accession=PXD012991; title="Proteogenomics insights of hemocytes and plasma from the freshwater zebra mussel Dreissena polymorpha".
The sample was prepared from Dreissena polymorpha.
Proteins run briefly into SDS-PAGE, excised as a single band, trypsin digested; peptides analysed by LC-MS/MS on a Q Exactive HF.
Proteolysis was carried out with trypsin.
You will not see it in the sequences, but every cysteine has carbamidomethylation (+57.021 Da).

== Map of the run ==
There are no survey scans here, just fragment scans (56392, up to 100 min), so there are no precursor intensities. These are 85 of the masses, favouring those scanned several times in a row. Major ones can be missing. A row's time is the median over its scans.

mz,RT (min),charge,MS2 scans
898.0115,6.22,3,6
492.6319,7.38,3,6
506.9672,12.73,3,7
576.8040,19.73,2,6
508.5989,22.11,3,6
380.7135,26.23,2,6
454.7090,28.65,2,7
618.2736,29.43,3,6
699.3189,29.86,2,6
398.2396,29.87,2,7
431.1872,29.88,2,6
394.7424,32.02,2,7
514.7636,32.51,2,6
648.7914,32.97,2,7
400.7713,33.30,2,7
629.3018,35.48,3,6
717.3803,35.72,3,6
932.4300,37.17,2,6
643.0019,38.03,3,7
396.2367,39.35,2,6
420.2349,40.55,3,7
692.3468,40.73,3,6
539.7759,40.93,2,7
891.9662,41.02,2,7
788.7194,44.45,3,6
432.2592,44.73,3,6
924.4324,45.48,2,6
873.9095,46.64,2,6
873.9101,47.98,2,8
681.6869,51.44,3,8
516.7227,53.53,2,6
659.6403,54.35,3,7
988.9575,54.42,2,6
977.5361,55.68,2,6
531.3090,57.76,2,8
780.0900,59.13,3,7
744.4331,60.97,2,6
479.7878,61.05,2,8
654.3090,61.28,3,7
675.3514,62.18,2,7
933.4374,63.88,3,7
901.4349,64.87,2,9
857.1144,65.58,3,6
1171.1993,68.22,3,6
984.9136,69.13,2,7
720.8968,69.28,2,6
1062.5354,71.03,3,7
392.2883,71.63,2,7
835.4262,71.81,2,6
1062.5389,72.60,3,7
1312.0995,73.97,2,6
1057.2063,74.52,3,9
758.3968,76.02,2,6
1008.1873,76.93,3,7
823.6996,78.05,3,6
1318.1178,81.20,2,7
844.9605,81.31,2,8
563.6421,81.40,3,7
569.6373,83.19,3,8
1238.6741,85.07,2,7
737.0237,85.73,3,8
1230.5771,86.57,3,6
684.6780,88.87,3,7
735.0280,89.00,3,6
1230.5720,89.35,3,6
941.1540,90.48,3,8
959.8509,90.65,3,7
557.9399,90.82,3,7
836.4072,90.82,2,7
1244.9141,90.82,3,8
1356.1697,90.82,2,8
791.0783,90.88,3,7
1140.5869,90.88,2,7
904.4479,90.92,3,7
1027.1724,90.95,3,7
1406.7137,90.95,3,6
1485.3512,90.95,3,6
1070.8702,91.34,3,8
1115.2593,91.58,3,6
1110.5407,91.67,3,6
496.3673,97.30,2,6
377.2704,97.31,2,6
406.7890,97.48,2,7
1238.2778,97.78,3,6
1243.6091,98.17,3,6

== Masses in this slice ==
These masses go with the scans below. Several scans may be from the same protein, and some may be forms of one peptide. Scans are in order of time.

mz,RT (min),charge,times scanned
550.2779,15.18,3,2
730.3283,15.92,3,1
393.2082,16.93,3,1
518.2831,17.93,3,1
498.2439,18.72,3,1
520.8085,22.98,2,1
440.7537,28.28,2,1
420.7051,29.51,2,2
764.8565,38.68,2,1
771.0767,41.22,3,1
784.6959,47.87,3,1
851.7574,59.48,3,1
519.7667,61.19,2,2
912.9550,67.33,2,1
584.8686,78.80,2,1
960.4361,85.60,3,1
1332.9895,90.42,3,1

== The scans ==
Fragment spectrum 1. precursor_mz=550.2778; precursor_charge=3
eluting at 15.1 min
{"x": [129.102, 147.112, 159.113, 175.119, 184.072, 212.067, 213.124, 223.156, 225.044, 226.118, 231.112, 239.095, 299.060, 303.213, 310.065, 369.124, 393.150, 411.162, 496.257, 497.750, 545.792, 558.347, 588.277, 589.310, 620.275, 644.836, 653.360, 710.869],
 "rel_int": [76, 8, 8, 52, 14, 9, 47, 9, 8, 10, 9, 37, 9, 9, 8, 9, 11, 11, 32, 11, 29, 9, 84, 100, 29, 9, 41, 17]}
Marked peaks: y1 175.119 | y5 558.347 | y9(2+) 496.257 | y10(2+) 545.792 | y11(2+) 589.310 | y12(2+) 653.360 | y13(2+) 710.869 | y12-NH3(2+) 644.836 | b2-NH3 212.067
What it could be:
1) NNDKSVCTTAAVGRR, probability 0.99
Protein: Salivary lipocalin (DPMN_165829, A0A9D4IX11)

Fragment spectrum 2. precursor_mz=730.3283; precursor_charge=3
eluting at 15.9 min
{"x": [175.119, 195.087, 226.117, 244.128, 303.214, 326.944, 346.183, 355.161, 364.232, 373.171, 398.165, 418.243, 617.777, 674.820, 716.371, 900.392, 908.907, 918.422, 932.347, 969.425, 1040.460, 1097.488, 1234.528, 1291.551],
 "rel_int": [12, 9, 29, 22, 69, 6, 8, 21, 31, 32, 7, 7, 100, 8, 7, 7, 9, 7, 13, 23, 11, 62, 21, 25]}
Marked peaks: y1 175.119 | y3 346.183 | y6 716.371 | y8 918.422 | y12 1291.551 | y17(2+) 908.907 | b2 244.128 | b3 373.171 | y17-NH3(2+) 900.392 | b2-H2O 226.117 | b3-H2O 355.161 | internal PNAD 398.165
What it could be:
1) DKEPNADKSGNDSDEQLNGR, probability 0.90
Protein: Uncharacterized protein (DPMN_015265, A0A9D4NB96)
Likely interfering peptide: IIHGAGYSEDDKR (2+, m/z 730.86): y2 303.214 | b3 364.232 | y3 418.243 | y8 969.425 | y9 1040.460 | y10 1097.488

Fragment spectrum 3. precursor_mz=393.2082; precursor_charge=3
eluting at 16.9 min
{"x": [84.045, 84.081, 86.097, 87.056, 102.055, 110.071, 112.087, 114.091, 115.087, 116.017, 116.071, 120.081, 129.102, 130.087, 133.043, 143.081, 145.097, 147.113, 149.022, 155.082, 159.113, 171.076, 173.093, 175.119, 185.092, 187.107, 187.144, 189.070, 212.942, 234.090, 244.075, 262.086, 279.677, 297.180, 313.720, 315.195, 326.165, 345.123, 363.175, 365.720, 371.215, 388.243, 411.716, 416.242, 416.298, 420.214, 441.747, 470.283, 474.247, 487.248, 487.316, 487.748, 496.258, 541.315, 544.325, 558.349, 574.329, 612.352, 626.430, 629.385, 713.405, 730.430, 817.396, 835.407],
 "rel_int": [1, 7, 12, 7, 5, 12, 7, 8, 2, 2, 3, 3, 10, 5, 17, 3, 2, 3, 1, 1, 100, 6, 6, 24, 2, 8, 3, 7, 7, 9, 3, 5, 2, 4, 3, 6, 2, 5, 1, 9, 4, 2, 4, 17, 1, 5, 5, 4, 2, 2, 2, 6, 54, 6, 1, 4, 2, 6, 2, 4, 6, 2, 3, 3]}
Compared with scan 1, the neutral mass is about 471.21 Da lighter. The peaks in common include scan 1's y1, y5 and y9(2+).
Marked peaks: y1 175.119 | y3 388.243 | y4 487.316 | y5 558.349 | y5(2+) 279.677 | y6 629.385 | y6(2+) 315.195 | y7 730.430 | y7(2+) 365.720 | y8(2+) 416.242 | y9(2+) 496.258 | b2 187.107 | y3-NH3 371.215 | y4-NH3 470.283 | y5-NH3 541.315 | y6-NH3 612.352 | y7-NH3 713.405 | y9-H2O(2+) 487.248 | y9-NH3(2+) 487.748 | a2 159.113 | internal AA-CO 115.087 | internal AA 143.081 | internal TA-CO 145.097 | internal TA-H2O 155.082 | internal TA 173.093 | internal CT-CO 234.090 | internal CT-H2O 244.075 | internal CT 262.086 | imm(R-NH3) 112.087 | imm(C(cam)) 133.043
What it could be:
1) SVCTTAAVGRR, probability 0.99
Protein: Salivary lipocalin (DPMN_165829, A0A9D4IX11)

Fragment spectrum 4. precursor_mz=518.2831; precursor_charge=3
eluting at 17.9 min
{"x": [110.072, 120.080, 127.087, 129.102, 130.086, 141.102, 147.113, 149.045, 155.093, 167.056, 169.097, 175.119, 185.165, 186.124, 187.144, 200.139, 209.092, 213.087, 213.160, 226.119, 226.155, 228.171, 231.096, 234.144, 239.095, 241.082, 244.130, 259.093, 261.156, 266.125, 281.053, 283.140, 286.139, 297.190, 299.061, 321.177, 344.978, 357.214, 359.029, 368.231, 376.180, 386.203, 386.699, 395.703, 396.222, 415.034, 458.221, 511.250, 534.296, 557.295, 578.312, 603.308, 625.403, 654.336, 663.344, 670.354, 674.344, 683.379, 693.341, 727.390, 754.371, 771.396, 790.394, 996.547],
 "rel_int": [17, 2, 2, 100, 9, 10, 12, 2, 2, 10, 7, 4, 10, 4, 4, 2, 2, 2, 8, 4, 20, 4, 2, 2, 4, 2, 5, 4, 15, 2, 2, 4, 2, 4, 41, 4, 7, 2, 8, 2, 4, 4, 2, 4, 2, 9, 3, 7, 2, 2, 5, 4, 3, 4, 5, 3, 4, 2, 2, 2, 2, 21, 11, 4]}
Marked peaks: y1 147.113 | y2 261.156 | y3 376.180 | y5 603.308 | y6 674.344 | y7 771.396 | y7(2+) 386.203 | y9 996.547 | y10(2+) 534.296 | y12(2+) 663.344 | y13(2+) 727.390 | b2 228.171 | b3 357.214 | b5 557.295 | b6 654.336 | y1-H2O 129.102 | y1-NH3 130.086 | y2-NH3 244.130 | y7-NH3 754.371 | internal PAN 283.140 | internal APK 297.190 | internal PANI 396.222 | internal KEEA 458.221 | internal PANID 511.250
What it could be:
1) VKEEAPKPANIDNK, probability 0.99
Protein: Uncharacterized protein (DPMN_015265, A0A9D4NB96)

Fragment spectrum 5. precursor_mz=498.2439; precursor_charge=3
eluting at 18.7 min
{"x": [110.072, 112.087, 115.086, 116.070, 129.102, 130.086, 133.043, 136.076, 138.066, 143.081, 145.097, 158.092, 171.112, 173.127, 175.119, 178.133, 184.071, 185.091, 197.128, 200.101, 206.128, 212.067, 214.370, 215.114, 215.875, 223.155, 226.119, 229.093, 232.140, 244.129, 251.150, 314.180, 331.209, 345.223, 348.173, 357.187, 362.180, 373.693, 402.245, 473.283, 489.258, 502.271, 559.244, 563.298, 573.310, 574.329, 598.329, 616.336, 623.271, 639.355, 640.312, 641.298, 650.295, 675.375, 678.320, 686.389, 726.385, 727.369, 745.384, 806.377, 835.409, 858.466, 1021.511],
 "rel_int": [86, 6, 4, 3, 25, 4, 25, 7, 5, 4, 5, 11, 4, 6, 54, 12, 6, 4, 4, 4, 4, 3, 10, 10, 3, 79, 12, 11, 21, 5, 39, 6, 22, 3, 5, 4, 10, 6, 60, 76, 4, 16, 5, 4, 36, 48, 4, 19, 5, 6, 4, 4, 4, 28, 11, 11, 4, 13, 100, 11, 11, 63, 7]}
Marked peaks: y1 175.119 | y2 232.140 | y3 331.209 | y4 402.245 | y5 473.283 | y6 574.329 | y7 675.375 | y8 835.409 | y10 1021.511 | b2 229.093 | b5 559.244 | y1-NH3 158.092 | y2-NH3 215.114 | y3-NH3 314.180 | b2-NH3 212.067 | b6-H2O 640.312 | internal TAA-H2O 226.119 | internal TAA 244.129 | imm(R-NH3) 112.087 | imm(C(cam)) 133.043
What it could be:
1) NNDKSVCTTAAVGR, probability 0.99
Protein: Salivary lipocalin (DPMN_165829, A0A9D4IX11)

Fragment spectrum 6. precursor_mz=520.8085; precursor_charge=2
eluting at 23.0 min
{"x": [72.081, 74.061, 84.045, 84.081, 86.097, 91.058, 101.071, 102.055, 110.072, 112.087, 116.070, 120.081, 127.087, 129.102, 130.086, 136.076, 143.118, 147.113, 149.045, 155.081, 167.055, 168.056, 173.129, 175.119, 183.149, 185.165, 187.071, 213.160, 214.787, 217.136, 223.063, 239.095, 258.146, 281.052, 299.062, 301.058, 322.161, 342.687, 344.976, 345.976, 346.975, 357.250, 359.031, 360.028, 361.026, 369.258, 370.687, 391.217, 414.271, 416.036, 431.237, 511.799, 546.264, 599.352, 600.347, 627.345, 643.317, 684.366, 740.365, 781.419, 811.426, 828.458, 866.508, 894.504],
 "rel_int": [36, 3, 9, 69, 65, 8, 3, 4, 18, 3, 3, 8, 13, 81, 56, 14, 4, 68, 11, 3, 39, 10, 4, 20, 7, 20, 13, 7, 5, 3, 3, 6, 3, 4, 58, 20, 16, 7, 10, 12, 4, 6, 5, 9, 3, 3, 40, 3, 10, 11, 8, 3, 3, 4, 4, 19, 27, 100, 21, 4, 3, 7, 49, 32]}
Marked peaks: y1 147.113 | y3 357.250 | y4 414.271 | y7 828.458 | b2 213.160 | b3 369.258 | b5 627.345 | b6 684.366 | b6(2+) 342.687 | b7 781.419 | b7(2+) 391.217 | b8 894.504 | y1-H2O 129.102 | y1-NH3 130.086 | y7-NH3 811.426 | a2 185.165 | a5 599.352 | a8 866.508 | parent-H2O(2+) 511.799 | imm(V) 72.081 | imm(E-H2O) 84.045 | imm(K-NH3) 84.081 | imm(L/I) 86.097 | imm(E) 102.055 | imm(R-NH3) 112.087
What it could be:
1) VIREEGPLK, probability 0.99
Protein: Mitochondrial dicarboxylate carrier (DPMN_027166, A0A9D4RD79)

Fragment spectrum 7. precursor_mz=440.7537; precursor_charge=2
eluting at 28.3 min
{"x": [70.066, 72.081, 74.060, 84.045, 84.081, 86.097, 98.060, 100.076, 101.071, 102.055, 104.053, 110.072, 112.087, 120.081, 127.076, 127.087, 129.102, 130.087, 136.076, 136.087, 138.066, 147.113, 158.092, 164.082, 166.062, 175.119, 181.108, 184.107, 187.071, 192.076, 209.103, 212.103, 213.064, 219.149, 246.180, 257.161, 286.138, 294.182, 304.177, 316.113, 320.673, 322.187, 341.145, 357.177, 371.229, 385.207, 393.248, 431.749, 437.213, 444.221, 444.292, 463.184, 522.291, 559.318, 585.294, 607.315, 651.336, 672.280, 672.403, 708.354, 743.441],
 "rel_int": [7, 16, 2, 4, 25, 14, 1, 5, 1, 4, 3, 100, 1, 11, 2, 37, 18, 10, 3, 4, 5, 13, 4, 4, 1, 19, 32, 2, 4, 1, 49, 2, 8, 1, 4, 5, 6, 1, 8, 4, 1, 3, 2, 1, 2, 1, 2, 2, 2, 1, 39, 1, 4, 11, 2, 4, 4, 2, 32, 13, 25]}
Marked peaks: y1 175.119 | y4 444.292 | y5 559.318 | y6 672.403 | y7 743.441 | b2 209.103 | b3 322.187 | b4 437.213 | b6 607.315 | y1-NH3 158.092 | y2-NH3 257.161 | b3-H2O 304.177 | a2 181.108 | parent-H2O(2+) 431.749 | internal IDG 286.138 | internal AIDG 357.177 | internal DGLV 385.207 | imm(V) 72.081 | imm(L/I) 86.097 | imm(H) 110.072 | imm(R-NH3) 112.087
What it could be:
1) HAIDGLVR, probability 0.99
Protein: Mitochondrial dicarboxylate carrier (DPMN_027166, A0A9D4RD79)

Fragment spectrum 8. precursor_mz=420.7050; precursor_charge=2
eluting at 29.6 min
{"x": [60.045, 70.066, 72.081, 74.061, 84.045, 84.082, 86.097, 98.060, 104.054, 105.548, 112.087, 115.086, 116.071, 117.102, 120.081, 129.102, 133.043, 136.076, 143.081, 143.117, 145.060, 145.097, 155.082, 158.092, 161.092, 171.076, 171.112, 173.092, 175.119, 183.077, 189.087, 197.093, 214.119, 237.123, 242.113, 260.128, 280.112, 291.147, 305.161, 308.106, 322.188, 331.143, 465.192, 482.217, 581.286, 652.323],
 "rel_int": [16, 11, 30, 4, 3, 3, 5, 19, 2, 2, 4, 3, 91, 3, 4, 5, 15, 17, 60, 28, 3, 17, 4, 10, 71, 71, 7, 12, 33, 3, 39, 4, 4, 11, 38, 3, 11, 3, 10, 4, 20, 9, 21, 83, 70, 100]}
Marked peaks: y1 175.119 | y2 322.188 | y3 482.217 | y4 581.286 | y4(2+) 291.147 | y5 652.323 | b2 189.087 | y1-NH3 158.092 | y2-NH3 305.161 | y3-NH3 465.192 | b2-H2O 171.076 | b3-H2O 242.113 | a1 60.045 | a2 161.092 | internal AV-CO 143.117 | internal TA-CO 145.097 | internal TA-H2O 155.082 | internal AV 171.112 | internal TA 173.092 | internal CF-CO 280.112 | internal CF 308.106 | internal AVC 331.143 | imm(V) 72.081 | imm(T) 74.061 | imm(R-NH3) 112.087 | imm(F) 120.081 | imm(C(cam)) 133.043
What it could be:
1) STAVCFR, probability 0.99
Protein: Salivary lipocalin (DPMN_165829, A0A9D4IX11)

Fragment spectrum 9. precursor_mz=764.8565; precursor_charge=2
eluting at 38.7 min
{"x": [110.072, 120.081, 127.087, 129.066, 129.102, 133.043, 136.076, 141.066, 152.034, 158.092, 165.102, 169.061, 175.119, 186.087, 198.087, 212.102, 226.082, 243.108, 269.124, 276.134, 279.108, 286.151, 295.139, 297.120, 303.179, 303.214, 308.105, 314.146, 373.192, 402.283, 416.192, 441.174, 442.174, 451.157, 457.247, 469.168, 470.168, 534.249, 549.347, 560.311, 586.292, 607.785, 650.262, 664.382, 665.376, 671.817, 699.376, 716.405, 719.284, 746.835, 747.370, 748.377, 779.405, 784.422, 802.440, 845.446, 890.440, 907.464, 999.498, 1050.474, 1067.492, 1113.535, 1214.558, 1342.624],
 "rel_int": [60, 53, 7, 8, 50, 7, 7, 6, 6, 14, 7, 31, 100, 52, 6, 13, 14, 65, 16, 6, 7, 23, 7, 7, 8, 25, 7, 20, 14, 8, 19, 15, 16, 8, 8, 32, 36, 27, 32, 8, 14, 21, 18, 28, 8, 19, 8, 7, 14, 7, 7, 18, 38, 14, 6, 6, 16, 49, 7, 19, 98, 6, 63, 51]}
Marked peaks: y1 175.119 | y2 303.214 | y3 402.283 | y4 549.347 | y5 664.382 | y6 779.405 | y7 907.464 | y8 1067.492 | y8(2+) 534.249 | y9 1214.558 | y9(2+) 607.785 | y11 1342.624 | y11(2+) 671.817 | b2 186.087 | b3 243.108 | b4 314.146 | y7-NH3 890.440 | y8-NH3 1050.474 | b2-NH3 169.061 | b3-NH3 226.082 | b4-NH3 297.120 | a2 158.092 | a4 286.151 | internal GA 129.066 | internal GAF 276.134 | internal FC 308.105 | imm(F) 120.081 | imm(C(cam)) 133.043
What it could be:
1) GQGAFCQDDFVKR as its M+1 isotope, probability 0.99
Protein: Uncharacterized protein (DPMN_015265, A0A9D4NB96)

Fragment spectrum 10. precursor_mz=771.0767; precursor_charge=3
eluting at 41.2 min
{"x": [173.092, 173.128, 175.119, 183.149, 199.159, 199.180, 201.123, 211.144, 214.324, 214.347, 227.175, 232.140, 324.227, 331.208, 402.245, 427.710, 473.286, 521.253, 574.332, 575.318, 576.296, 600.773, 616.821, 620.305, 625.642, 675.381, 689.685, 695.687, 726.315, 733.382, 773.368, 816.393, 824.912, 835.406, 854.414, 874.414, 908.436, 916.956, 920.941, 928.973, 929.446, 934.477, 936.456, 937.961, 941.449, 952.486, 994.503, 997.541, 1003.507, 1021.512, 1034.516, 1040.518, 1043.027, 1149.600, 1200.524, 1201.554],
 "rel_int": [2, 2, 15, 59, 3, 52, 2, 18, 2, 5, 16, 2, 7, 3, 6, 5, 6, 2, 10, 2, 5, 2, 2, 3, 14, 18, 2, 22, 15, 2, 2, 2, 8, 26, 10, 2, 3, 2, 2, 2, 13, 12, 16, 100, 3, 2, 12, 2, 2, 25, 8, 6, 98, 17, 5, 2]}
Compared with scan 5, this peptide measures about 818.50 Da heavier. Shared peaks include scan 5's y2, y3, y4, y5, y6, y7, y8 and y10.
Marked peaks: y1 175.119 | y2 232.140 | y3 331.208 | y4 402.245 | y5 473.286 | y6 574.332 | y7 675.381 | y8 835.406 | y9 934.477 | y10 1021.512 | y11 1149.600 | y15(2+) 824.912 | y17(2+) 937.961 | y18(2+) 994.503 | y19(2+) 1043.027 | y19(3+) 695.687 | y20(3+) 733.382 | b2 227.175 | b3 324.227 | y10-H2O 1003.507 | y15-NH3(2+) 816.393 | y17-NH3(2+) 929.446 | y19-NH3(2+) 1034.516 | a2 199.180 | internal TA 173.092 | internal LP-CO 183.149 | internal LP 211.144 | internal PERNND 726.315
What it could be:
1) LLPIPERNNDKSVCTTAAVGR, probability 0.99
Protein: Salivary lipocalin (DPMN_165829, A0A9D4IX11)

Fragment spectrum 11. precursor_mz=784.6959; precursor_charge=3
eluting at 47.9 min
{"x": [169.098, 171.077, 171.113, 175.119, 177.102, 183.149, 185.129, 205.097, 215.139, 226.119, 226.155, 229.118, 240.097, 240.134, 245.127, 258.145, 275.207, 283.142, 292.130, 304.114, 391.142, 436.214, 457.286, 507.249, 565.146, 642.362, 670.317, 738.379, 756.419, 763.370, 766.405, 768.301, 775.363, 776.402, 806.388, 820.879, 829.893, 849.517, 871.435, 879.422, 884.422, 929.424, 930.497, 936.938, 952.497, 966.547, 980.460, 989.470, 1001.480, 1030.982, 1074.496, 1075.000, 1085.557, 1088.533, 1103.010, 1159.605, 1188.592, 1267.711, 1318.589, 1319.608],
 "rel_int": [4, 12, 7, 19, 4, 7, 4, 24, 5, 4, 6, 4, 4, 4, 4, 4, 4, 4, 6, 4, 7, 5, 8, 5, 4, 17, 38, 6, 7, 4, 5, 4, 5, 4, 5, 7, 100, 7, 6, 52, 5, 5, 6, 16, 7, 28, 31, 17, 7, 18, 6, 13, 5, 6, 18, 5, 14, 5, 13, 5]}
Marked peaks: y1 175.119 | y4 436.214 | y5 507.249 | y6 670.317 | y8 884.422 | y12 1318.589 | y15(2+) 829.893 | y16(2+) 879.422 | y17(2+) 936.938 | y18(2+) 980.460 | y19(2+) 1030.982 | y20(2+) 1074.496 | y21(2+) 1103.010 | b2 205.097 | b3 292.130 | y2-NH3 245.127 | y15-H2O(2+) 820.879 | b15-H2O(2+) 775.363 | a2 177.102 | internal TSD 304.114 | y20(2+) isotope 1075.000
What it could be:
1) FGSTSDVPSRPSSYVDYASSSR, probability 0.99
Protein: cGMP-dependent protein kinase interacting domain-containing protein (DPMN_180838, A0A9D4DDA3)

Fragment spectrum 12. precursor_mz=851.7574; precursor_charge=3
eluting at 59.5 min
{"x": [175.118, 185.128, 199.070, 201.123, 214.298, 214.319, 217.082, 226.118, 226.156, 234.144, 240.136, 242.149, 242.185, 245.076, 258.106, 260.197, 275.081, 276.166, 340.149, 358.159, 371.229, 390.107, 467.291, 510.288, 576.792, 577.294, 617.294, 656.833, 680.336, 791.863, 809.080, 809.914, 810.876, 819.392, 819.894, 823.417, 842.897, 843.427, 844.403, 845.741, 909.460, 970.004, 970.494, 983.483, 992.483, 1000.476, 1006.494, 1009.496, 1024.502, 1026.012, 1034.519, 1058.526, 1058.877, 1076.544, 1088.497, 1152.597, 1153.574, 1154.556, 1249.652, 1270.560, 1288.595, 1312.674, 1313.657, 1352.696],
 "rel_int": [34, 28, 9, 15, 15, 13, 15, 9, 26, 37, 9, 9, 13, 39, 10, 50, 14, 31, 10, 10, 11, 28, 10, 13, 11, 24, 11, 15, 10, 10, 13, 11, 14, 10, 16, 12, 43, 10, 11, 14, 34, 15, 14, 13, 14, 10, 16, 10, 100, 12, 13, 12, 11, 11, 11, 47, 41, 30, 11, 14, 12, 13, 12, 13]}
Marked peaks: y2 260.197 | y8 909.460 | y9 1024.502 | y10 1152.597 | y10(2+) 576.792 | y12 1352.696 | y17(2+) 970.004 | y18(2+) 1034.519 | b2 245.076 | b3 358.159 | b7 844.403 | b11 1288.595 | b18(2+) 1009.496 | y2-H2O 242.185 | y3-H2O 371.229 | y9-H2O 1006.494 | y18-NH3(2+) 1026.012 | b3-H2O 340.149 | b11-H2O 1270.560 | b18-H2O(2+) 1000.476 | a2 217.082 | parent-H2O(3+) 845.741
What it could be:
1) EDLQEKTDELSLKDSTNAFEIK, probability 0.99
Protein: Uncharacterized protein (DPMN_015265, A0A9D4NB96)

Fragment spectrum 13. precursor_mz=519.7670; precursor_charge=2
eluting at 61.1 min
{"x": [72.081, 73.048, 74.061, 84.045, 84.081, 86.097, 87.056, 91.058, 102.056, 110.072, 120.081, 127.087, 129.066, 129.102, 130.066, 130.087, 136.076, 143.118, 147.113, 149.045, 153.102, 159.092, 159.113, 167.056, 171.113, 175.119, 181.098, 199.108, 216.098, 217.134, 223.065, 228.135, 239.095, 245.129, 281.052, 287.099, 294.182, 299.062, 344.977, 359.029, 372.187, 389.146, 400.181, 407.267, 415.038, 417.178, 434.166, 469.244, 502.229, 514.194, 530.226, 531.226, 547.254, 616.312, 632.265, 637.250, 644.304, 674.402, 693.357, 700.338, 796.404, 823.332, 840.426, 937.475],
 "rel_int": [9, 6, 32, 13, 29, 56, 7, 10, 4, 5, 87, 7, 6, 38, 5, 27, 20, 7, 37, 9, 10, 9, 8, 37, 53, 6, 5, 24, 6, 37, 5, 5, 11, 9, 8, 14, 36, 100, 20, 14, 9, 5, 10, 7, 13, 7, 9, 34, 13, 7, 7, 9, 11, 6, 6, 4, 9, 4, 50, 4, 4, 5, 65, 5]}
Marked peaks: y1 147.113 | y2 294.182 | y3 407.267 | y6 693.357 | y7 840.426 | y8 937.475 | y8(2+) 469.244 | b2 199.108 | b6 632.265 | y1-H2O 129.102 | y1-NH3 130.087 | b2-H2O 181.098 | a1 74.061 | a2 171.113 | internal PF-CO 217.134 | internal NI 228.135 | internal PF 245.129 | internal GDN 287.099 | internal GDNI 400.181 | internal PFGD 417.178 | internal FGDN 434.166 | internal PFGDNI 644.304 | imm(K-NH3) 84.081 | imm(L/I) 86.097 | imm(N) 87.056 | imm(F) 120.081
What it could be:
1) TPFGDNIFK, probability 0.99
Protein: Salivary lipocalin (DPMN_165829, A0A9D4IX11)

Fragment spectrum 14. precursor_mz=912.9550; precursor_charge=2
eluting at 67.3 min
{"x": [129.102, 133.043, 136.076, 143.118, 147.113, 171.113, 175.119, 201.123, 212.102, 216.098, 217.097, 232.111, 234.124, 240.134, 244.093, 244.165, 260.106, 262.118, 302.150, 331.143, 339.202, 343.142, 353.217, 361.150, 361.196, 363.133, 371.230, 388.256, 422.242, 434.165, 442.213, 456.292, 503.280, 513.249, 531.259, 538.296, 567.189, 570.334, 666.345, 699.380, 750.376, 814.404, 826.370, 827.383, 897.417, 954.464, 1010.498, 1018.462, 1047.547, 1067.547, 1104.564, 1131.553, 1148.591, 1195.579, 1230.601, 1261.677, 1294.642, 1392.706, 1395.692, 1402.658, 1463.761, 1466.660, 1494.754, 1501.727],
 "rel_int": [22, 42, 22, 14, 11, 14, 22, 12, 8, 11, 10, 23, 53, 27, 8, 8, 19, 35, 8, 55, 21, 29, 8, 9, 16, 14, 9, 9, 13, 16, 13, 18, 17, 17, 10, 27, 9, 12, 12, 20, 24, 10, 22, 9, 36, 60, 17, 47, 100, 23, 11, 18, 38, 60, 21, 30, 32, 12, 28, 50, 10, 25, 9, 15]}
Marked peaks: y1 147.113 | y3 388.256 | y4 503.280 | y5 666.345 | y6 826.370 | y7 897.417 | y8 1010.498 | y10 1195.579 | y11 1294.642 | y12 1395.692 | y13 1494.754 | b2 171.113 | b3 331.143 | b5 531.259 | y1-H2O 129.102 | y3-NH3 371.230 | b5-H2O 513.249 | a2 143.118 | internal CYDQ 567.189 | imm(C(cam)) 133.043 | imm(Y) 136.076
What it could be:
1) AVCVTVGQLACYDQIK, probability 0.99
Protein: Mitochondrial dicarboxylate carrier (DPMN_027166, A0A9D4RD79)
Likely interfering peptide: TNM[+15.9949]AMLTPSIPDYTVR (2+, m/z 913.45): y1 175.119 | b2 216.098 | b3 363.133 | y4 538.296 | y6 750.376 | y9 1047.547 | y10 1148.591 | y11 1261.677 | y13 1463.761

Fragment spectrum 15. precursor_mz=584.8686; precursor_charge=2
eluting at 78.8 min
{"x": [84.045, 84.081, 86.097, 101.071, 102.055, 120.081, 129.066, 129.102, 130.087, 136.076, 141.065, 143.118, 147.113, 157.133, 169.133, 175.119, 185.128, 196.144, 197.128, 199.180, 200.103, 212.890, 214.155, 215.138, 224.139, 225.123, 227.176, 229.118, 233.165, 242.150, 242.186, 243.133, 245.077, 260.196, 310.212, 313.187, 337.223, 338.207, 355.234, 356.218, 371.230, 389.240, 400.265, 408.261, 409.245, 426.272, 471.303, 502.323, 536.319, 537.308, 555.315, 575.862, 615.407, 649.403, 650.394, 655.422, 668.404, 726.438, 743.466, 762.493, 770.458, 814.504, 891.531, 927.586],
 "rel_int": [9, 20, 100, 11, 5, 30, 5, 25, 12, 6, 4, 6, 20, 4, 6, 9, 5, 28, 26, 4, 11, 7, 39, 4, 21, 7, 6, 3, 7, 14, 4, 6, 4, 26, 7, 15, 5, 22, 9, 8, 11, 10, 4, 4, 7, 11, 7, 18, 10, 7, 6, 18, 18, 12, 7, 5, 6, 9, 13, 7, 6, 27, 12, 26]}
Marked peaks: y1 147.113 | y2 260.196 | y3 389.240 | y4 502.323 | y5 615.407 | y6 743.466 | y7 814.504 | y8 927.586 | b2 242.150 | b3 355.234 | b4 426.272 | y1-H2O 129.102 | y1-NH3 130.087 | y2-H2O 242.186 | y3-H2O 371.230 | y6-NH3 726.438 | b2-H2O 224.139 | b2-NH3 225.123 | b3-H2O 337.223 | b3-NH3 338.207 | b4-H2O 408.261 | b4-NH3 409.245 | b5-H2O 536.319 | b5-NH3 537.308 | b6-H2O 649.403 | b7-H2O 762.493 | b8-H2O 891.531 | a1 101.071 | a2 214.155 | parent-H2O(2+) 575.862 | internal LA-CO 157.133 | internal LA 185.128 | internal LL-CO 199.180 | internal AQ 200.103 | internal LE-CO 215.138 | internal LL 227.176 | internal LE 243.133 | internal LAQ 313.187 | internal ILE 356.218 | imm(E-H2O) 84.045 | imm(K-NH3) 84.081 | imm(L/I) 86.097 | imm(E) 102.055
What it could be:
1) QLLAQILELK, probability 0.99
Protein: Uncharacterized protein (DPMN_000786, A0A9D4MHB6)

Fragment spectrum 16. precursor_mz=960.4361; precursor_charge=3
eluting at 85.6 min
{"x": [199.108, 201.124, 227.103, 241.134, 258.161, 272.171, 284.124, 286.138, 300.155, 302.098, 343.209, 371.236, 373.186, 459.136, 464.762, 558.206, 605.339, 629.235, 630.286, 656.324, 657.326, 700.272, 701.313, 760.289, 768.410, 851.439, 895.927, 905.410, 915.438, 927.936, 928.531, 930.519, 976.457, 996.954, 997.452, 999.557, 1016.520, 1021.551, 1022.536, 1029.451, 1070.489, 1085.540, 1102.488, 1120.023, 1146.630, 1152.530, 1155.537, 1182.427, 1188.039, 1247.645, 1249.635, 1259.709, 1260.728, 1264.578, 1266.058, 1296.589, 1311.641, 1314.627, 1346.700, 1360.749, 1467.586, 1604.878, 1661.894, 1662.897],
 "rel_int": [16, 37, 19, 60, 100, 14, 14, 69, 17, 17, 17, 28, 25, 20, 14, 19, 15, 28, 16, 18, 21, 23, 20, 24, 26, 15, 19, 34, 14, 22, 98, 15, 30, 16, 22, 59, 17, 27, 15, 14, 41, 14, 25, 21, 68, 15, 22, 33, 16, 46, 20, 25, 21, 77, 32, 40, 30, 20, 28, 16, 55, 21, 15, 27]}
Marked peaks: none made
What it could be: not identified
A peptide near this m/z would explain some peaks: VADIADMLQEEGPFTLFAPTNEALKR (3+, m/z 959.49): b3 286.138 | y9 999.557 | y10 1146.630 | y11 1259.709 | y14 1604.878 | y15 1661.894

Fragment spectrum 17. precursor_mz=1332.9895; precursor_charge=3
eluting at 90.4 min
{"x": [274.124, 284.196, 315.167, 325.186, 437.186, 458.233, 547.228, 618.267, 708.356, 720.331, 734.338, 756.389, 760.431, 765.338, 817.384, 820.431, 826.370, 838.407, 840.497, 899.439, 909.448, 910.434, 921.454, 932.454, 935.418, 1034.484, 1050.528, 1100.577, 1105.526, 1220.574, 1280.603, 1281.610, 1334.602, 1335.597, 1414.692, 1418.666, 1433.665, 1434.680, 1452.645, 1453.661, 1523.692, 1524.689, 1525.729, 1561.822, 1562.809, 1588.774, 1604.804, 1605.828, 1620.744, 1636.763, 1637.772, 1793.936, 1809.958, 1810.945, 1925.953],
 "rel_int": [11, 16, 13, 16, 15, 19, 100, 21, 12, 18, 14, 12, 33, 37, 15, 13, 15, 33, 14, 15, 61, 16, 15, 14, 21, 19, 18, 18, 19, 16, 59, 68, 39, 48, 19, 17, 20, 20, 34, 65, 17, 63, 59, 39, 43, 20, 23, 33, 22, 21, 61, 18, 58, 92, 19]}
Marked peaks: y4 458.233 | y6 720.331 | y8 935.418 | y10 1105.526 | y12 1334.602 | y13 1433.665 | b3 315.167 | b10 1100.577 | b14 1605.828 | b30(2+) 1637.772 | b14-NH3 1588.774 | y12 isotope 1335.597 | y13 isotope 1434.680
What it could be:
1) AKDPVTEIVFDQVYEGLIEEVDAVDNGISQFDGEPR as its M+3 isotope, probability 0.85
Protein: Uncharacterized protein (DPMN_000786, A0A9D4MHB6)

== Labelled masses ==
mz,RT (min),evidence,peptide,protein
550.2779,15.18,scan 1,NNDKSVCTTAAVGRR,Salivary lipocalin (A0A9D4IX11)
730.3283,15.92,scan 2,DKEPNADKSGNDSDEQLNGR,Uncharacterized protein (A0A9D4NB96)
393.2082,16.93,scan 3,SVCTTAAVGRR,Salivary lipocalin (A0A9D4IX11)
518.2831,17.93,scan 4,VKEEAPKPANIDNK,Uncharacterized protein (A0A9D4NB96)
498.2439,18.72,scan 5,NNDKSVCTTAAVGR,Salivary lipocalin (A0A9D4IX11)
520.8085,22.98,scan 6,VIREEGPLK,Mitochondrial dicarboxylate carrier (A0A9D4RD79)
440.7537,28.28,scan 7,HAIDGLVR,Mitochondrial dicarboxylate carrier (A0A9D4RD79)
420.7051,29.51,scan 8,STAVCFR,Salivary lipocalin (A0A9D4IX11)
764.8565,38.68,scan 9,GQGAFCQDDFVKR as its M+1 isotope,Uncharacterized protein (A0A9D4NB96)
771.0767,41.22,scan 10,LLPIPERNNDKSVCTTAAVGR,Salivary lipocalin (A0A9D4IX11)
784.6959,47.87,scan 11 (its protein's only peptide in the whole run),FGSTSDVPSRPSSYVDYASSSR,cGMP-dependent protein kinase interacting domain-containing protein (A0A9D4DDA3) (rests on one peptide)
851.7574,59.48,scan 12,EDLQEKTDELSLKDSTNAFEIK,Uncharacterized protein (A0A9D4NB96)
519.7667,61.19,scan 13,TPFGDNIFK,Salivary lipocalin (A0A9D4IX11)
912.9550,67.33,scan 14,AVCVTVGQLACYDQIK,Mitochondrial dicarboxylate carrier (A0A9D4RD79)
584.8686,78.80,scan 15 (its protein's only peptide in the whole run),QLLAQILELK,Uncharacterized protein (A0A9D4MHB6) (rests on one peptide)
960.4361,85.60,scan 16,unknown,-
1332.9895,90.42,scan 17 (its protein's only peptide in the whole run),AKDPVTEIVFDQVYEGLIEEVDAVDNGISQFDGEPR as its M+3 isotope,Uncharacterized protein (A0A9D4MHB6) (rests on one peptide)

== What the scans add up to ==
- Scans 1, 3, 5, 8, 10 and 13: 6 peptides of Salivary lipocalin (DPMN_165829, A0A9D4IX11). These scans cover residues 72-87 and 99-120 of its 152 residues.
- Scans 2, 4, 9 and 12: 4 peptides of Uncharacterized protein (DPMN_015265, A0A9D4NB96). These scans cover residues 78-90, 93-112, 126-139 and 202-223 of its 345 residues.
- Scans 6, 7 and 14: 3 peptides of Mitochondrial dicarboxylate carrier (DPMN_027166, A0A9D4RD79). These scans cover residues 145-161 and 173-188 of its 293 residues.
- Scans 15 and 17: 2 peptides of Uncharacterized protein (DPMN_000786, A0A9D4MHB6). These scans cover residues 27-72 of its 74 residues.